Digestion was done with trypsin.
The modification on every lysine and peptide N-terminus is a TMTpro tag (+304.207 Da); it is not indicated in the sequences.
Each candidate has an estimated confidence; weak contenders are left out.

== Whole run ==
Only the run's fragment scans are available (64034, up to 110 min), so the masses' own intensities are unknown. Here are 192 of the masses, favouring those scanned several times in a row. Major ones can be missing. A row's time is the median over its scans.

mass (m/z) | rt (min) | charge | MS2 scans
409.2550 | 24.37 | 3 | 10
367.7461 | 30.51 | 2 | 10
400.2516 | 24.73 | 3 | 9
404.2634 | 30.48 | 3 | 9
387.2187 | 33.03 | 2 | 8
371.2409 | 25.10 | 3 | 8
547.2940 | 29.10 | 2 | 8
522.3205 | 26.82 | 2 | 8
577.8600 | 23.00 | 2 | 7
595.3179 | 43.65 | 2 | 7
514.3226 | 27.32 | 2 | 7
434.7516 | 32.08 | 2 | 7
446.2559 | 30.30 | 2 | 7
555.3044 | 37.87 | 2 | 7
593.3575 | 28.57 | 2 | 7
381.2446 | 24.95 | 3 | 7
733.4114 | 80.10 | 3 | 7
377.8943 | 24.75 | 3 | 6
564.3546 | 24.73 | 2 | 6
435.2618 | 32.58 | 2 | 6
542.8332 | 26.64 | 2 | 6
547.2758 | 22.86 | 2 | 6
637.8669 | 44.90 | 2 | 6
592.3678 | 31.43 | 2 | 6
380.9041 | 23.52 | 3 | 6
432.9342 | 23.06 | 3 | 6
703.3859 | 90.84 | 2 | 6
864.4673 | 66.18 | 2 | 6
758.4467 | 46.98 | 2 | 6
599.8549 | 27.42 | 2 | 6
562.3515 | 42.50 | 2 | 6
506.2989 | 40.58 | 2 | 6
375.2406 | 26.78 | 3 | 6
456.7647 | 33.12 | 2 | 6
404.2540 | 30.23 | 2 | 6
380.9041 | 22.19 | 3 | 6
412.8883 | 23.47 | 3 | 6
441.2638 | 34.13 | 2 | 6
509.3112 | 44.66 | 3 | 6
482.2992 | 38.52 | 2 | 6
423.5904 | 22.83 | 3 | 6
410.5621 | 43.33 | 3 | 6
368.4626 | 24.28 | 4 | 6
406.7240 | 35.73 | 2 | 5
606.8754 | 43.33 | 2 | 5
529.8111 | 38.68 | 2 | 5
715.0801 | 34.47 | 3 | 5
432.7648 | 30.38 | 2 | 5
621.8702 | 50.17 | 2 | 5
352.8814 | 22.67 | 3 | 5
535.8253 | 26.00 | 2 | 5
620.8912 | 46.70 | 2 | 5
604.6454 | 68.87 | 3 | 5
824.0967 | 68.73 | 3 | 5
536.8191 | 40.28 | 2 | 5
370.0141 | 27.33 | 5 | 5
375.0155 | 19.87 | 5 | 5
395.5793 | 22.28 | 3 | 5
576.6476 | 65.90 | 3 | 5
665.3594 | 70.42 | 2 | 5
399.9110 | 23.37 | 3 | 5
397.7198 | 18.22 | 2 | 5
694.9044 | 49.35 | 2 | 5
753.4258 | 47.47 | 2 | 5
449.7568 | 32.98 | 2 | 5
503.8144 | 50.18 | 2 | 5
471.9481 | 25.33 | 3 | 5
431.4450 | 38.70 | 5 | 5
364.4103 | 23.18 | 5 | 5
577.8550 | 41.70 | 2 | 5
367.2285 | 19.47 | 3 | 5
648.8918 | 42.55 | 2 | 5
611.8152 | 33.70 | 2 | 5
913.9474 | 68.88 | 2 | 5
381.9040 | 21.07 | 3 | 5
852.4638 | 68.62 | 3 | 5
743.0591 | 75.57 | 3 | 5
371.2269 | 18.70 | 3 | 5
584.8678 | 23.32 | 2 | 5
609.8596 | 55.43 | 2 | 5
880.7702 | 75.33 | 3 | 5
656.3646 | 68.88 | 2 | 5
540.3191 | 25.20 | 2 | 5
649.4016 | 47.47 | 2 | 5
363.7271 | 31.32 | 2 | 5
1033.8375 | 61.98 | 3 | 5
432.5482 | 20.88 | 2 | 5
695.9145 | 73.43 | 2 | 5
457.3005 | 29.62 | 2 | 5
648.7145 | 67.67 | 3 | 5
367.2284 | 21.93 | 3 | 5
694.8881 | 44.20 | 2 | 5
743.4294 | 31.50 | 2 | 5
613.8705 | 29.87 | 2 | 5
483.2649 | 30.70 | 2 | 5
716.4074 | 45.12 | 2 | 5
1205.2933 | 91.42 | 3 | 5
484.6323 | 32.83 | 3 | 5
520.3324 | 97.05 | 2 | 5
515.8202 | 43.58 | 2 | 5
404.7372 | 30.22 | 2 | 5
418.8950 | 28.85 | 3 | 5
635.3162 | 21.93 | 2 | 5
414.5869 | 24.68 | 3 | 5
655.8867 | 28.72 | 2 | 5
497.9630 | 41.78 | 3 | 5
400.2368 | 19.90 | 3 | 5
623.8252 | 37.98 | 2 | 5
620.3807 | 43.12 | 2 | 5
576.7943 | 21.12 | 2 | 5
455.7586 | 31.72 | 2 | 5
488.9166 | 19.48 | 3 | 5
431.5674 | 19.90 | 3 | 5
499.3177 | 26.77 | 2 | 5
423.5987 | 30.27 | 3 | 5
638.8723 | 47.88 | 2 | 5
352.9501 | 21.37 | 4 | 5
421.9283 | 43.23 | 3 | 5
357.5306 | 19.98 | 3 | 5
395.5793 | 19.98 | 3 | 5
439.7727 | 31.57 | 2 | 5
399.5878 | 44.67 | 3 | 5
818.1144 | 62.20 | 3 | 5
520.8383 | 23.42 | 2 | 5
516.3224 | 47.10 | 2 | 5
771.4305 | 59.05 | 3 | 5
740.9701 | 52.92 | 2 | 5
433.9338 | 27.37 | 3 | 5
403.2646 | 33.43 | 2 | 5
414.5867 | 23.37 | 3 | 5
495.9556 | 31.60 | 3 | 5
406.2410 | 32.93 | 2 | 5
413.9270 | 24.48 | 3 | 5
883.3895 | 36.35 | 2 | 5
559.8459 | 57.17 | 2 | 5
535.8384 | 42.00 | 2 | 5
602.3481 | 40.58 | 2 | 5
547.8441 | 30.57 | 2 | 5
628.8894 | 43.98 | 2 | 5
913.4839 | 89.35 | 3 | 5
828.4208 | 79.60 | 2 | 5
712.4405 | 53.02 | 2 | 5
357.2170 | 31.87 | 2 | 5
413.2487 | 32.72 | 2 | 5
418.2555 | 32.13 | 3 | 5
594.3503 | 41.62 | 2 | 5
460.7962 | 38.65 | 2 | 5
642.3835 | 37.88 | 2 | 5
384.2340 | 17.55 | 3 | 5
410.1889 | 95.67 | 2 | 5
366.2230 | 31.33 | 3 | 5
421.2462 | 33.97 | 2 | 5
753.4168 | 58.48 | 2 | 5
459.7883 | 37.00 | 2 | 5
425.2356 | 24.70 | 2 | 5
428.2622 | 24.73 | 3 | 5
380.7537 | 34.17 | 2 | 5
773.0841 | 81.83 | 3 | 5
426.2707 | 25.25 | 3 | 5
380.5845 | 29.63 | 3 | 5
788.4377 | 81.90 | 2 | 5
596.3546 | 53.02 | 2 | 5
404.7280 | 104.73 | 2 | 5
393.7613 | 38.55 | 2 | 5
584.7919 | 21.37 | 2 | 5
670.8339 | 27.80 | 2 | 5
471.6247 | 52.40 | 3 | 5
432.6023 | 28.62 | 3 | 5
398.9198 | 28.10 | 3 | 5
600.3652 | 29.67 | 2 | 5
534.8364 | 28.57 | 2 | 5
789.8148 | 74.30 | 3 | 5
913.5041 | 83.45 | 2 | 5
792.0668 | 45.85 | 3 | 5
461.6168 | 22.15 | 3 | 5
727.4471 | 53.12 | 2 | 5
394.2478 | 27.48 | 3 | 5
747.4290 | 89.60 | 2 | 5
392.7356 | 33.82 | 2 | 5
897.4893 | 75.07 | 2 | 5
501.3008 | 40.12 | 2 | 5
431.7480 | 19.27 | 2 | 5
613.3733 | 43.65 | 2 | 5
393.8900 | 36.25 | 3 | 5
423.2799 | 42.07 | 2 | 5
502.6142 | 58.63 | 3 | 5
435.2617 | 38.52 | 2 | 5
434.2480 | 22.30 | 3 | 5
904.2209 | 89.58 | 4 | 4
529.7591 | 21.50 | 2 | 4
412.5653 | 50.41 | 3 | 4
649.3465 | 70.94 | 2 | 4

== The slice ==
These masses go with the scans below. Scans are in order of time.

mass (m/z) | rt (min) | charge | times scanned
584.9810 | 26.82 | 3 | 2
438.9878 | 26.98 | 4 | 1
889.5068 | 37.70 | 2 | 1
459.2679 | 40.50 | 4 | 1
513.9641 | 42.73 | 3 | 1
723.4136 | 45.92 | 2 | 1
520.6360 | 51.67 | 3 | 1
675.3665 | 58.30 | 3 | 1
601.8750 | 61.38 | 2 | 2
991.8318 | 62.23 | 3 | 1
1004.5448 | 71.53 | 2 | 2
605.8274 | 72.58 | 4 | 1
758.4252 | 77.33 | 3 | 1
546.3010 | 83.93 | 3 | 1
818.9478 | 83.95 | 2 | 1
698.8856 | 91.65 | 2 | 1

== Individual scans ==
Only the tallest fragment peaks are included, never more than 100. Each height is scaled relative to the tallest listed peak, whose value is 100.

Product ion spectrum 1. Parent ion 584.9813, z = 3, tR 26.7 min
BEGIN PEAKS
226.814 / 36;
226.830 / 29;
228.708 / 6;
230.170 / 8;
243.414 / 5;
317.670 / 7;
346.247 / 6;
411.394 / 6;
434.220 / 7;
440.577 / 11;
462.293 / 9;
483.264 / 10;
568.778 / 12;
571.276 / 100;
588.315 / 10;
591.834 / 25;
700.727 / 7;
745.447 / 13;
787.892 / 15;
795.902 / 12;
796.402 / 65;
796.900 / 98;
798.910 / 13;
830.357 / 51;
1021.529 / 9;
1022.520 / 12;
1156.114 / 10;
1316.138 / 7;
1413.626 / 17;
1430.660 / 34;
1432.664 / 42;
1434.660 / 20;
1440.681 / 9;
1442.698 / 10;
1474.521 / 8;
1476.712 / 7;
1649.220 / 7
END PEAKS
Explained peaks:
  434.220 y3
  571.276 y4
  830.357 y7
  462.293 b3(2+)
  591.834 b6(2+)
Hits: {"AKDSGDHQMR": "90%"}

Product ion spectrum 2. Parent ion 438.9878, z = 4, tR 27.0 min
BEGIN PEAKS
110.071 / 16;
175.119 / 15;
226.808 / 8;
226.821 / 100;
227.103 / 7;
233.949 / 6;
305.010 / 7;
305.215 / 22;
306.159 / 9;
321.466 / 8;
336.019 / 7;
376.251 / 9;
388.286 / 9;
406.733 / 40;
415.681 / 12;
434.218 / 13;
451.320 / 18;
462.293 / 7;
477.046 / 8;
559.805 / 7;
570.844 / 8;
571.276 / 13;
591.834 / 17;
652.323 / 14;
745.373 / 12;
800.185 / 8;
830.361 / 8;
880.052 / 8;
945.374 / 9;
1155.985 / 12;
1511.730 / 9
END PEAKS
The same neutral mass as scan 1, at another charge and at about the same time. Shared peaks include that scan's b3(2+), b6(2+), y3, y4 and y7.
Explained peaks:
  175.119 y1
  306.159 y2
  434.218 y3
  571.276 y4
  830.361 y7
  415.681 y7(2+)
  945.374 y8
  376.251 b1
  462.293 b3(2+)
  591.834 b6(2+)
  110.071 imm. H
  305.215 whole tag
Hits: {"AKDSGDHQMR": "99%"}

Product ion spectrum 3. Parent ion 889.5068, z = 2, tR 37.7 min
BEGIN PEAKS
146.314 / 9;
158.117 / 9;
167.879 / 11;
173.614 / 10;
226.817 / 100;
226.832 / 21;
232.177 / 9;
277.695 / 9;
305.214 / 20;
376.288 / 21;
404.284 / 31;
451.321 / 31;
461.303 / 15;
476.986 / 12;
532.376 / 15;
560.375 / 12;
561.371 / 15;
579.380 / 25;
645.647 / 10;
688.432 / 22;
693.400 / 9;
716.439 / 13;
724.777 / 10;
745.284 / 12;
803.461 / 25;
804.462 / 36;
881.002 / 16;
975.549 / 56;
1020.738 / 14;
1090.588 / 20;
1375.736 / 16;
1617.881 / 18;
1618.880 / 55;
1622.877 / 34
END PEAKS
Explained peaks:
  451.321 y1
  579.380 y2
  716.439 y3
  975.549 y6
  1090.588 y7
  404.284 b1
  461.303 b2
  560.375 b3
  688.432 b4
  803.461 b5
  561.371 y2-18
  376.288 a1
  532.376 a3
  881.002 parent-17(2+)
  305.214 whole tag
Hits: {"VGVQN[Deamidated]GTTHQK": "90%"}

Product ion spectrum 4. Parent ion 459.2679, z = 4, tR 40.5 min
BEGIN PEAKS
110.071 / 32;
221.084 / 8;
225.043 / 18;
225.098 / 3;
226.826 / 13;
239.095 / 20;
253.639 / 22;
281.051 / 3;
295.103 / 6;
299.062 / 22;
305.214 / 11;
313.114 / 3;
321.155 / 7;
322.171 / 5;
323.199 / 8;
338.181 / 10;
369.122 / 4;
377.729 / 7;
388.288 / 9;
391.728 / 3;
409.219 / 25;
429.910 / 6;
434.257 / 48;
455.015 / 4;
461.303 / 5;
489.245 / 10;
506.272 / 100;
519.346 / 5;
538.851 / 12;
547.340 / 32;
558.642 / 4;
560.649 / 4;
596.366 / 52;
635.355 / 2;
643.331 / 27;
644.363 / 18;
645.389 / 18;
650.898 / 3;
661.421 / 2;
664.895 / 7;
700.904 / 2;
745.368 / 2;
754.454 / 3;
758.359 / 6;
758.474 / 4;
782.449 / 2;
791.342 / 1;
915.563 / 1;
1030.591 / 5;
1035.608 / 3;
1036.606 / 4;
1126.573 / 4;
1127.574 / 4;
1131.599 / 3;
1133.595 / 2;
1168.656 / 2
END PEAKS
Explained peaks:
  338.181 y2
  409.219 y3
  506.272 y4
  253.639 y4(2+)
  643.331 y5
  322.171 y5(2+)
  758.359 y6
  644.363 y8(2+)
  429.910 y8(3+)
  700.904 y9(2+)
  434.257 b1
  547.340 b2
  538.851 b4(2+)
  596.366 b5(2+)
  664.895 b6(2+)
  321.155 y2-17
  489.245 y4-17
  635.355 y8-18(2+)
  519.346 a2
  455.015 parent-17(4+)
  645.389 int PKD
  758.474 int IPKD
  782.449 int PKDH
  110.071 imm. H
  305.214 whole tag
Hits: {"EIPKDHPAYR": "99%"}

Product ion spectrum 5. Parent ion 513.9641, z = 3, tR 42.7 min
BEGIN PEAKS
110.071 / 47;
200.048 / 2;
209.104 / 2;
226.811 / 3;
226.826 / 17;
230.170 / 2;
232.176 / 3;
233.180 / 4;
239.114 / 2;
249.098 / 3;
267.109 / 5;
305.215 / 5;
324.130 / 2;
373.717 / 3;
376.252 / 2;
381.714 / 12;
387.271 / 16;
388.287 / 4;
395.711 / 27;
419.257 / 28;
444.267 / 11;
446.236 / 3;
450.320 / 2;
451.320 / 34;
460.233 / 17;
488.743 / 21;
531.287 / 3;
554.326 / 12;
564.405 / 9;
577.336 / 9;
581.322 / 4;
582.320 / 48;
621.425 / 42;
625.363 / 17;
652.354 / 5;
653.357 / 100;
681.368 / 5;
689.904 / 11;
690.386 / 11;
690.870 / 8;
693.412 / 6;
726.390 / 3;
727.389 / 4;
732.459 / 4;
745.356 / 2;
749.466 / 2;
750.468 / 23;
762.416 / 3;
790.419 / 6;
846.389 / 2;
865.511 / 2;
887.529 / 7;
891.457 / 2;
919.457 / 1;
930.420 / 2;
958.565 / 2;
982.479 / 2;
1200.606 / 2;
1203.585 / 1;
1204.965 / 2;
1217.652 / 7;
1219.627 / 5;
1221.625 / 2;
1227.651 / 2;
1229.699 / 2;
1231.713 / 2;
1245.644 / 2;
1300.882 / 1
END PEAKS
Explained peaks:
  451.320 y1
  564.405 y2
  621.425 y3
  750.468 y4
  887.529 y5
  444.267 y5(2+)
  958.565 y6
  419.257 b1
  582.320 b2
  653.357 b3
  790.419 b4
  395.711 b4(2+)
  919.457 b5
  460.233 b5(2+)
  488.743 b6(2+)
  732.459 y4-18
  554.326 a2
  625.363 a3
  762.416 a4
  209.104 int AH
  239.114 int HE-28
  249.098 int HE-18
  267.109 int HE
  324.130 int HEG
  110.071 imm. H
  305.215 whole tag
Hits: {"NYAHEGLK": "99%"}

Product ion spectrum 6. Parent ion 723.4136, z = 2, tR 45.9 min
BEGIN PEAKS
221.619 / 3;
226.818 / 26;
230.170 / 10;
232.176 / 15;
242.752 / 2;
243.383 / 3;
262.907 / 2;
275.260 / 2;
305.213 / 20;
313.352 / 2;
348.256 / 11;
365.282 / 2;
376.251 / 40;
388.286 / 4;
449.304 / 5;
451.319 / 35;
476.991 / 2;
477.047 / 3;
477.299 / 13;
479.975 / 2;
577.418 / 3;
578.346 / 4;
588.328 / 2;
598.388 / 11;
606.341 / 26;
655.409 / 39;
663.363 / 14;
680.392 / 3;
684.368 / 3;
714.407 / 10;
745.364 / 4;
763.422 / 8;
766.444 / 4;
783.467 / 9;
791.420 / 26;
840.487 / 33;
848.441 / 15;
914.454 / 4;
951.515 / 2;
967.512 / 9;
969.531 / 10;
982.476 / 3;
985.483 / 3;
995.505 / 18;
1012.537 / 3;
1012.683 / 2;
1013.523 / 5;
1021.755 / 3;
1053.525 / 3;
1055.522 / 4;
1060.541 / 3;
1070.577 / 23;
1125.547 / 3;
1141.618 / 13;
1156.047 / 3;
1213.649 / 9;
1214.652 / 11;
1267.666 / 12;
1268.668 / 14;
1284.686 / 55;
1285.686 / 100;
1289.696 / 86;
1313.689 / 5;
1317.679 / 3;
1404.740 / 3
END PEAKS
Explained peaks:
  451.319 y1
  598.388 y2
  655.409 y3
  783.467 y4
  840.487 y5
  969.531 y6
  1070.577 y7
  376.251 b1
  477.299 b2
  606.341 b3
  663.363 b4
  791.420 b5
  848.441 b6
  995.505 b7
  766.444 y4-17
  951.515 y6-18
  588.328 b3-18
  348.256 a1
  449.304 a2
  578.346 a3
  763.422 a5
  967.512 a7
  714.407 parent-18(2+)
  305.213 whole tag
Hits: {"ATEGQGFK": "99%"}

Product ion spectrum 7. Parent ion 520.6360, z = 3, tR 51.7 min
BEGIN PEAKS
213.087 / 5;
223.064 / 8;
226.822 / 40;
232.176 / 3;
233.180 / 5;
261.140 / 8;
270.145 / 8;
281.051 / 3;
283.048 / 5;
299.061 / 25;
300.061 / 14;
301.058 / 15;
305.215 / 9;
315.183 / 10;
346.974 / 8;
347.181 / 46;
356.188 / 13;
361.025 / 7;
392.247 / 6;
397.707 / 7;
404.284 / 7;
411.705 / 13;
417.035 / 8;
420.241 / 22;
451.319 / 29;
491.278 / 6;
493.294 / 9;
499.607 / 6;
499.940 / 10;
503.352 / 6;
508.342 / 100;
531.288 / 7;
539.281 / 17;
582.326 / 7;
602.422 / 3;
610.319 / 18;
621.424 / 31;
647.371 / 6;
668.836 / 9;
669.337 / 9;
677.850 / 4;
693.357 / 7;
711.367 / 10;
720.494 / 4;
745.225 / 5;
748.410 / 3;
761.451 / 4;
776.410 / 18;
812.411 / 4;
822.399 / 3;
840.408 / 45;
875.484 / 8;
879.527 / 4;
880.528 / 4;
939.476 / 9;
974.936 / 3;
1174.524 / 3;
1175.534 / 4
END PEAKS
Explained peaks:
  451.319 y1
  508.342 y2
  621.424 y3
  720.494 y4
  392.247 b1
  539.281 b2
  610.319 b3
  711.367 b4
  840.408 b5
  939.476 b6
  647.371 b4-64
  693.357 b4-18
  776.410 b5-64
  822.399 b5-18
  875.484 b6-64
  582.326 a3
  812.411 a5
  305.215 whole tag
Hits: {"SM[Oxidation]ATEVIGK": "99%"}

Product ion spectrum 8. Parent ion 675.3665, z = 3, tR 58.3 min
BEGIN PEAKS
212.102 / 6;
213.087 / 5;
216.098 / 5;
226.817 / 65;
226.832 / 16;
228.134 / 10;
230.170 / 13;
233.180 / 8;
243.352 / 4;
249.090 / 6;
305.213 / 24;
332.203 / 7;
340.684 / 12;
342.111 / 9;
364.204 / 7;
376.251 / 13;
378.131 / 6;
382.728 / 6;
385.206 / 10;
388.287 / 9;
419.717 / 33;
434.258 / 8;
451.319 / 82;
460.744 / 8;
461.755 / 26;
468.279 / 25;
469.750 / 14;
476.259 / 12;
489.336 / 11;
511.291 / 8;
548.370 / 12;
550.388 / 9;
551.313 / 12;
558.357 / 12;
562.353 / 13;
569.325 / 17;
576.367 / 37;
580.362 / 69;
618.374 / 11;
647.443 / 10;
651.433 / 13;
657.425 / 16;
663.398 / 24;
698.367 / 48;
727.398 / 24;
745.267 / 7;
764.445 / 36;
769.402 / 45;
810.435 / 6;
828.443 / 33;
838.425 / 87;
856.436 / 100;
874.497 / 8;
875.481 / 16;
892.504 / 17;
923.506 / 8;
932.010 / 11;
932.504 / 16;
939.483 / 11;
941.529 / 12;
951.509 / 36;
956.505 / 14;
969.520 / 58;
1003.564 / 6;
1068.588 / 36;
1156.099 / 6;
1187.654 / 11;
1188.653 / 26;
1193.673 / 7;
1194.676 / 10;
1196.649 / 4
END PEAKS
Explained peaks:
  451.319 y1
  580.362 y2
  727.398 y3
  364.204 y3(2+)
  828.443 y4
  956.505 y5
  468.279 b1
  569.325 b2
  698.367 b3
  769.402 b4
  856.436 b5
  969.520 b6
  1068.588 b7
  1196.649 b8
  562.353 y2-18
  663.398 y3-64
  332.203 y3-64(2+)
  764.445 y4-64
  810.435 y4-18
  892.504 y5-64
  939.483 y5-17
  469.750 y5-18(2+)
  551.313 b2-18
  838.425 b5-18
  951.509 b6-18
  941.529 a6
  228.134 int VQ
  249.090 int TM[Oxidation]
  378.131 int TM[Oxidation]E
  305.213 whole tag
Hits: {"YTEASLVQTM[Oxidation]EK": "99%"}

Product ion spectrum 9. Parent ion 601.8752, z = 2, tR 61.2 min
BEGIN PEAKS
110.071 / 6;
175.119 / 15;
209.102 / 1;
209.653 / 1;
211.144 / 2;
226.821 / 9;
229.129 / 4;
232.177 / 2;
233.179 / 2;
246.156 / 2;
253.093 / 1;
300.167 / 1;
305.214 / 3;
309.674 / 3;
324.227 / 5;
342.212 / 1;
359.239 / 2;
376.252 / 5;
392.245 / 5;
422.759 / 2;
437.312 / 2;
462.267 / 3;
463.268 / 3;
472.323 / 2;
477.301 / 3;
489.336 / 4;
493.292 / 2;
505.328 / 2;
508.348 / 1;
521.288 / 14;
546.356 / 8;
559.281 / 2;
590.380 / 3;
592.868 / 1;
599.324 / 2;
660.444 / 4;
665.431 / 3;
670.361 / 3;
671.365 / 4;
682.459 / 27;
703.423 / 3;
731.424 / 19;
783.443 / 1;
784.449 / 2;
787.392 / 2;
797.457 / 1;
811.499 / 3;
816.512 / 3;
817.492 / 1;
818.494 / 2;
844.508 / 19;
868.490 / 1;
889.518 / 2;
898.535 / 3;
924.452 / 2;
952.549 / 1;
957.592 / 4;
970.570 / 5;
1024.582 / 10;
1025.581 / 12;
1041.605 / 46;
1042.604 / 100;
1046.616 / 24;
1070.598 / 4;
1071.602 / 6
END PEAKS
Explained peaks:
  175.119 y1
  246.156 y2
  359.239 y3
  472.323 y4
  682.459 y6
  811.499 y7
  392.245 b1
  521.288 b2
  731.424 b4
  844.508 b5
  957.592 b6
  229.129 y2-17
  342.212 y3-17
  665.431 y6-17
  493.292 a2
  816.512 a5
  592.868 parent-18(2+)
  324.227 int PLL
  437.312 int PLLI
  508.348 int PLLIA
  305.214 whole tag
Hits: {"SEPLLIAR": "99%"}
Further peaks fit a co-eluting peptide: ALGLNDELAHSSIR/3 at m/z 600.67, with y4 462.267, b2 489.336, b3 546.356, y5 599.324, y6 670.361, y7 783.443

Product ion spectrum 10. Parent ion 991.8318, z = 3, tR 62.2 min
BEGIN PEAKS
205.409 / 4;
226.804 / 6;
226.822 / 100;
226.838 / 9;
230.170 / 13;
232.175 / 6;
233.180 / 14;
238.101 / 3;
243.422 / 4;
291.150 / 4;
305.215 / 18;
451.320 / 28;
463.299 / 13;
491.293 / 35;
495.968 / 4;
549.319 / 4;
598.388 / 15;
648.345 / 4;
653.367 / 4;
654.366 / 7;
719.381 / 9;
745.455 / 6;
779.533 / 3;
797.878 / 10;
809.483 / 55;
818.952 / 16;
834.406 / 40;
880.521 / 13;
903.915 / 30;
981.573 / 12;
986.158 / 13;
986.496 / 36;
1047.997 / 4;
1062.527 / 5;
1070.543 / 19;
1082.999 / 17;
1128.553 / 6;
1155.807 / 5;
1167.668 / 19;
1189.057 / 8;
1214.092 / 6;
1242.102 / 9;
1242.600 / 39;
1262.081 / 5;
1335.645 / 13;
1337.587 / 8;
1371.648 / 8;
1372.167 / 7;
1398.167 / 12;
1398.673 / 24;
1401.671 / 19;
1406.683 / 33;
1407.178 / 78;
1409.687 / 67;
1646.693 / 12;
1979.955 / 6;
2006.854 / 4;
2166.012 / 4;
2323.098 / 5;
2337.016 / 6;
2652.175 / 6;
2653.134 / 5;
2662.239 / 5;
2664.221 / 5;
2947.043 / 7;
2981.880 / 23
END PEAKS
Explained peaks:
  451.320 y1
  598.388 y2
  809.483 y4
  880.521 y5
  981.573 y6
  1167.668 y8
  818.952 y12(2+)
  1070.543 y17(2+)
  1242.102 y21(2+)
  491.293 b1
  719.381 b4
  834.406 b5
  1337.587 b10
  797.878 b12(2+)
  903.915 b14(2+)
  1082.999 b18(2+)
  1262.081 b21(2+)
  463.299 a1
  986.158 parent-17(3+)
  305.215 whole tag
  986.496 parent-17(3+) isotope
Hits: {"WGGNDGSTEETRPDSVTAPNFK": "99%"}

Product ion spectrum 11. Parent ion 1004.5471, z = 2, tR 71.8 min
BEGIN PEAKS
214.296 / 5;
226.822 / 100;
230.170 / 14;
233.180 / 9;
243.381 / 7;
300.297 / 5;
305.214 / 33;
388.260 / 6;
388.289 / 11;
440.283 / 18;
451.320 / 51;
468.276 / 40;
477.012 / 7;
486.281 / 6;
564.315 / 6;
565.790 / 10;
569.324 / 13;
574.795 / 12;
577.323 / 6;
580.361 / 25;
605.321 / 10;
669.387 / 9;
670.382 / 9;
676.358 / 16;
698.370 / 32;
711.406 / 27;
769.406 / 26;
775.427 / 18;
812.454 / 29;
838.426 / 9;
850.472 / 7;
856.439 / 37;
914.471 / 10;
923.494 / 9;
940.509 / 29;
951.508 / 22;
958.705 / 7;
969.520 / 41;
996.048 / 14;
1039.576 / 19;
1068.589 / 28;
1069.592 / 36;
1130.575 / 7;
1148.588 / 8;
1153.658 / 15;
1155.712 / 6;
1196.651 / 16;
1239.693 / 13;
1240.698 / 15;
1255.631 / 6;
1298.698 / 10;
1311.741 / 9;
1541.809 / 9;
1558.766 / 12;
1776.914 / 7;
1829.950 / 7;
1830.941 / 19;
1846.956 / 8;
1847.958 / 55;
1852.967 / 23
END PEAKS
Relative to scan 8, this peptide measures about 16.00 Da lighter. Recurring here: that scan's b3, b4, b5, b6, b7, b8, y1 and y2. Shifted by that mass: that scan's y3 to 711.406, y4 to 812.454, y5 to 940.509.
Explained peaks:
  451.320 y1
  580.361 y2
  711.406 y3
  812.454 y4
  940.509 y5
  1039.576 y6
  1239.693 y8
  468.276 b1
  569.324 b2
  698.370 b3
  769.406 b4
  856.439 b5
  969.520 b6
  1068.589 b7
  1196.651 b8
  923.494 y5-17
  838.426 b5-18
  951.508 b6-18
  440.283 a1
  670.382 a3
  996.048 parent-17(2+)
  305.214 whole tag
  1069.592 b7 isotope
  1240.698 y8 isotope
Hits: {"YTEASLVQTMEK": "99%"}

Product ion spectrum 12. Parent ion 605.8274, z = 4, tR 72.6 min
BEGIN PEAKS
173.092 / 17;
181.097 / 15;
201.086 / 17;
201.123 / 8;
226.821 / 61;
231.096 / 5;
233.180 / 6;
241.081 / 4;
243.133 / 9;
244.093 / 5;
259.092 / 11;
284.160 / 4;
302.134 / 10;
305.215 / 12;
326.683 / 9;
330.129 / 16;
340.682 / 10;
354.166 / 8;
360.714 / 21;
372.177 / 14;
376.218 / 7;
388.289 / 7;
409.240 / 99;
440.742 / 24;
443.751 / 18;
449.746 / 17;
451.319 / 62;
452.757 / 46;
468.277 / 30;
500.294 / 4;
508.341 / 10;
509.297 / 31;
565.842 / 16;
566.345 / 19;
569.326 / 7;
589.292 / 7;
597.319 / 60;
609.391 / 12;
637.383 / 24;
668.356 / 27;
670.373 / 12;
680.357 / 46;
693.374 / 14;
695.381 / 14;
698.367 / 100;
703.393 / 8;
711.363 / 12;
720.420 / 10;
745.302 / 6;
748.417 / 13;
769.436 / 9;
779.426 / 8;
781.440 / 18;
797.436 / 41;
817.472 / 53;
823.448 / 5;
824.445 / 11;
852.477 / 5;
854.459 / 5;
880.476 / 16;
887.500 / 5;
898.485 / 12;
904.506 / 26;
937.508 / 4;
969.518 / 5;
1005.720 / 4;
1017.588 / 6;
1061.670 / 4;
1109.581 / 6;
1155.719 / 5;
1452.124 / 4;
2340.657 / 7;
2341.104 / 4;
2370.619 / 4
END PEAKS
Explained peaks:
  451.319 y1
  566.345 y2
  637.383 y3
  468.277 b1
  597.319 b2
  698.367 b3
  797.436 b4
  898.485 b5
  969.518 b6
  720.420 y4-64
  817.472 y5-64
  904.506 y6-64
  1017.588 y7-64
  680.357 b3-18
  779.426 b4-18
  880.476 b5-18
  569.326 a2
  670.373 a3
  769.436 a4
  305.215 whole tag
Hits: {"YETVTAQELLSPM[Oxidation]ADK": "99%"}

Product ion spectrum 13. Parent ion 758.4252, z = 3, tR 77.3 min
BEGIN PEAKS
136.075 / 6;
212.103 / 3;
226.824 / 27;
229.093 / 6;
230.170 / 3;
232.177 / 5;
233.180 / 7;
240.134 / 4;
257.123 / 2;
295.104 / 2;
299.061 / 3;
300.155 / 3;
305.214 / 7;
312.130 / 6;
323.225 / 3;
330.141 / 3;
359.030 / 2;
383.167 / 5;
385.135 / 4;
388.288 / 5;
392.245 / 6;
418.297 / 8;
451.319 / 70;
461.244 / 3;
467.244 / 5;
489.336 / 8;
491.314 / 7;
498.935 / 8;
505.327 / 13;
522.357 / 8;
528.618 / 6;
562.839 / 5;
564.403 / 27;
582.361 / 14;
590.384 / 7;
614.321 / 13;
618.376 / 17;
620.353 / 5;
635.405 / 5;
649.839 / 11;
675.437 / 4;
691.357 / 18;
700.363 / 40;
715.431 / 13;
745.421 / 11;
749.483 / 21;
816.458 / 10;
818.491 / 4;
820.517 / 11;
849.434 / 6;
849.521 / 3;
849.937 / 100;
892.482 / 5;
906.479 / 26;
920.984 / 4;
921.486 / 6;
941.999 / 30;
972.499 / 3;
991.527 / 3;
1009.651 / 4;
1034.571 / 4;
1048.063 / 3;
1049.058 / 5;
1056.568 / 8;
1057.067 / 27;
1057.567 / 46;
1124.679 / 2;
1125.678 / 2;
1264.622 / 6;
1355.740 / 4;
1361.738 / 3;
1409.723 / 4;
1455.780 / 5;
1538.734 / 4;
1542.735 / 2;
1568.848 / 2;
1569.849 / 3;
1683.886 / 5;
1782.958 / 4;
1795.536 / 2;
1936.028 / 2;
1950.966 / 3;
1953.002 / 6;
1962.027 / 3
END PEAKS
Explained peaks:
  451.319 y1
  1009.651 y6
  505.327 y6(2+)
  1124.679 y7
  562.839 y7(2+)
  620.353 y8(2+)
  1455.780 y10
  1568.848 y11
  1683.886 y12
  1782.958 y13
  392.245 b1
  491.314 b2
  590.384 b3
  818.491 b5
  1034.571 b7
  1264.622 b9
  305.214 whole tag
  1125.678 y7 isotope
  1569.849 y11 isotope
Hits: {"SVVDLTDDDIAAFRK": "99%"}

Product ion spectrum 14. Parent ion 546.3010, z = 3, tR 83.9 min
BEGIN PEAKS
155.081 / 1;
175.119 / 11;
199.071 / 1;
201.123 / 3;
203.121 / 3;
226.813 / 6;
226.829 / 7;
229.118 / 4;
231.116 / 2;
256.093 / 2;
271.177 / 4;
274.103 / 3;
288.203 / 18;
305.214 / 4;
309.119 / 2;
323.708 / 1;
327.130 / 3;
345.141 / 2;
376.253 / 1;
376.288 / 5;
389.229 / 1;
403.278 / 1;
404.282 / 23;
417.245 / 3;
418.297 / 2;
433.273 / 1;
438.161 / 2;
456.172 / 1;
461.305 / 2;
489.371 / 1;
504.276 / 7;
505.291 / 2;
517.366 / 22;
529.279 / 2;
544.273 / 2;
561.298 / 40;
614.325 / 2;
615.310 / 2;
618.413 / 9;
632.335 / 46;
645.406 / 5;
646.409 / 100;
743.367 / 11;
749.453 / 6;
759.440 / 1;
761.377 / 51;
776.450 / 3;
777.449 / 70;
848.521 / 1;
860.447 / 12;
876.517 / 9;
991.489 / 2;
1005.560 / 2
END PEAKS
Explained peaks:
  175.119 y1
  288.203 y2
  417.245 y3
  504.276 y4
  561.298 y5
  632.335 y6
  761.377 y7
  860.447 y8
  991.489 y9
  404.282 b1
  517.366 b2
  646.409 b3
  777.449 b4
  876.517 b5
  1005.560 b6
  271.177 y2-17
  544.273 y5-17
  614.325 y6-18
  615.310 y6-17
  743.367 y7-18
  759.440 b4-18
  376.288 a1
  489.371 a2
  618.413 a3
  749.453 a4
  848.521 a5
  201.123 int VE-28
  203.121 int MV-28
  229.118 int VE
  231.116 int MV
  256.093 int GSE-18
  274.103 int GSE
  345.141 int EAGS
  305.214 whole tag
Hits: {"VLEMVEAGSELR": "99%"}

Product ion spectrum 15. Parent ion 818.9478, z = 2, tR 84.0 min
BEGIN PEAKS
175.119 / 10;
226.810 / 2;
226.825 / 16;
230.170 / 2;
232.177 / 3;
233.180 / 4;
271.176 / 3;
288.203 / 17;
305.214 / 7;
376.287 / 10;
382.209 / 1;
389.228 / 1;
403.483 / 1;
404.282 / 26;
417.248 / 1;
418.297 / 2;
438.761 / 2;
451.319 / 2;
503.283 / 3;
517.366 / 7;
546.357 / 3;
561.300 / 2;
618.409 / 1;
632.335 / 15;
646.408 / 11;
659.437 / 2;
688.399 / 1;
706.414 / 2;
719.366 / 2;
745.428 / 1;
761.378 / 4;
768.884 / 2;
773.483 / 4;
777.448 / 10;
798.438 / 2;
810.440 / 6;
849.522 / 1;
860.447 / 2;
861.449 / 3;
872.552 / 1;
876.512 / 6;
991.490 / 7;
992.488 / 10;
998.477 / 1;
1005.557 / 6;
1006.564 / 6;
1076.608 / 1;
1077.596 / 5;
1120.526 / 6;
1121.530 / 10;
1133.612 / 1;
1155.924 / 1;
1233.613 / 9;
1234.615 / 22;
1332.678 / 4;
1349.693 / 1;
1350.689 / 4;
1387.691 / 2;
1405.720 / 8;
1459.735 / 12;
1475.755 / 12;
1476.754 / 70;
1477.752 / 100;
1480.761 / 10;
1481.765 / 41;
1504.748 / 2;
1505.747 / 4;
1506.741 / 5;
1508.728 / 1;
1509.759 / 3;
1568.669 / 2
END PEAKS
Same neutral mass as scan 14, at another charge and at about the same time. The peaks in common include scan 14's y1, y2, y3, y5, y6, y7, y8 and y9.
Explained peaks:
  175.119 y1
  288.203 y2
  417.248 y3
  561.300 y5
  632.335 y6
  761.378 y7
  860.447 y8
  991.490 y9
  1120.526 y10
  1233.613 y11
  404.282 b1
  517.366 b2
  646.408 b3
  777.448 b4
  876.512 b5
  1005.557 b6
  1133.612 b8
  1349.693 b10
  271.176 y2-17
  376.287 a1
  618.409 a3
  810.440 parent-17(2+)
  305.214 whole tag
  1006.564 b6 isotope
Hits: {"VLEMVEAGSELR": "99%"}

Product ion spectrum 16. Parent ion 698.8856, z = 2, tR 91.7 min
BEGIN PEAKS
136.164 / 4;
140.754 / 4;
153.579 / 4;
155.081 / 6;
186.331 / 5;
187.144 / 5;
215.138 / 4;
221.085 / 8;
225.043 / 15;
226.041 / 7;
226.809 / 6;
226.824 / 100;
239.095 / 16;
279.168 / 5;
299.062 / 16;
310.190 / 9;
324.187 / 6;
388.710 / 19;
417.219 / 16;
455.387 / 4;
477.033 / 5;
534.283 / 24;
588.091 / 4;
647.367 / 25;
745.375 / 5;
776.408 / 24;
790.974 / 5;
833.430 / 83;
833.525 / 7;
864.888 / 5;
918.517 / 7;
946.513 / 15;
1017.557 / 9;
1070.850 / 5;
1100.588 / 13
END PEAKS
Explained peaks:
  279.168 y2
  534.283 b2
  647.367 b3
  776.408 b4
  833.430 b5
  946.513 b6
  1017.557 b7
  1100.588 b8-18
  918.517 a6
  187.144 int TL-28
  215.138 int TL
Hits: {"NDIEGLATLF": "99%"}

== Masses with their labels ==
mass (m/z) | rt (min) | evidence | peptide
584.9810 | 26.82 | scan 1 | AKDSGDHQMR
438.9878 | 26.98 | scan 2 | AKDSGDHQMR
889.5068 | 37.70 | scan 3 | VGVQN[Deamidated]GTTHQK
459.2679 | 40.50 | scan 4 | EIPKDHPAYR
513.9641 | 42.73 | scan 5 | NYAHEGLK
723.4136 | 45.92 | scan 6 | ATEGQGFK
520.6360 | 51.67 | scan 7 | SM[Oxidation]ATEVIGK
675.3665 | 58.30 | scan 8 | YTEASLVQTM[Oxidation]EK
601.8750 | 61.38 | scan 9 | SEPLLIAR
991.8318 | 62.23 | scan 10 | WGGNDGSTEETRPDSVTAPNFK
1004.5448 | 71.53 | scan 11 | YTEASLVQTMEK
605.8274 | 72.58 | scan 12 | YETVTAQELLSPM[Oxidation]ADK
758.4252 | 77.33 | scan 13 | SVVDLTDDDIAAFRK
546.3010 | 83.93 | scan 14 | VLEMVEAGSELR
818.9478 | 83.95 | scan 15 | VLEMVEAGSELR
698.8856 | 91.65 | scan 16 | NDIEGLATLF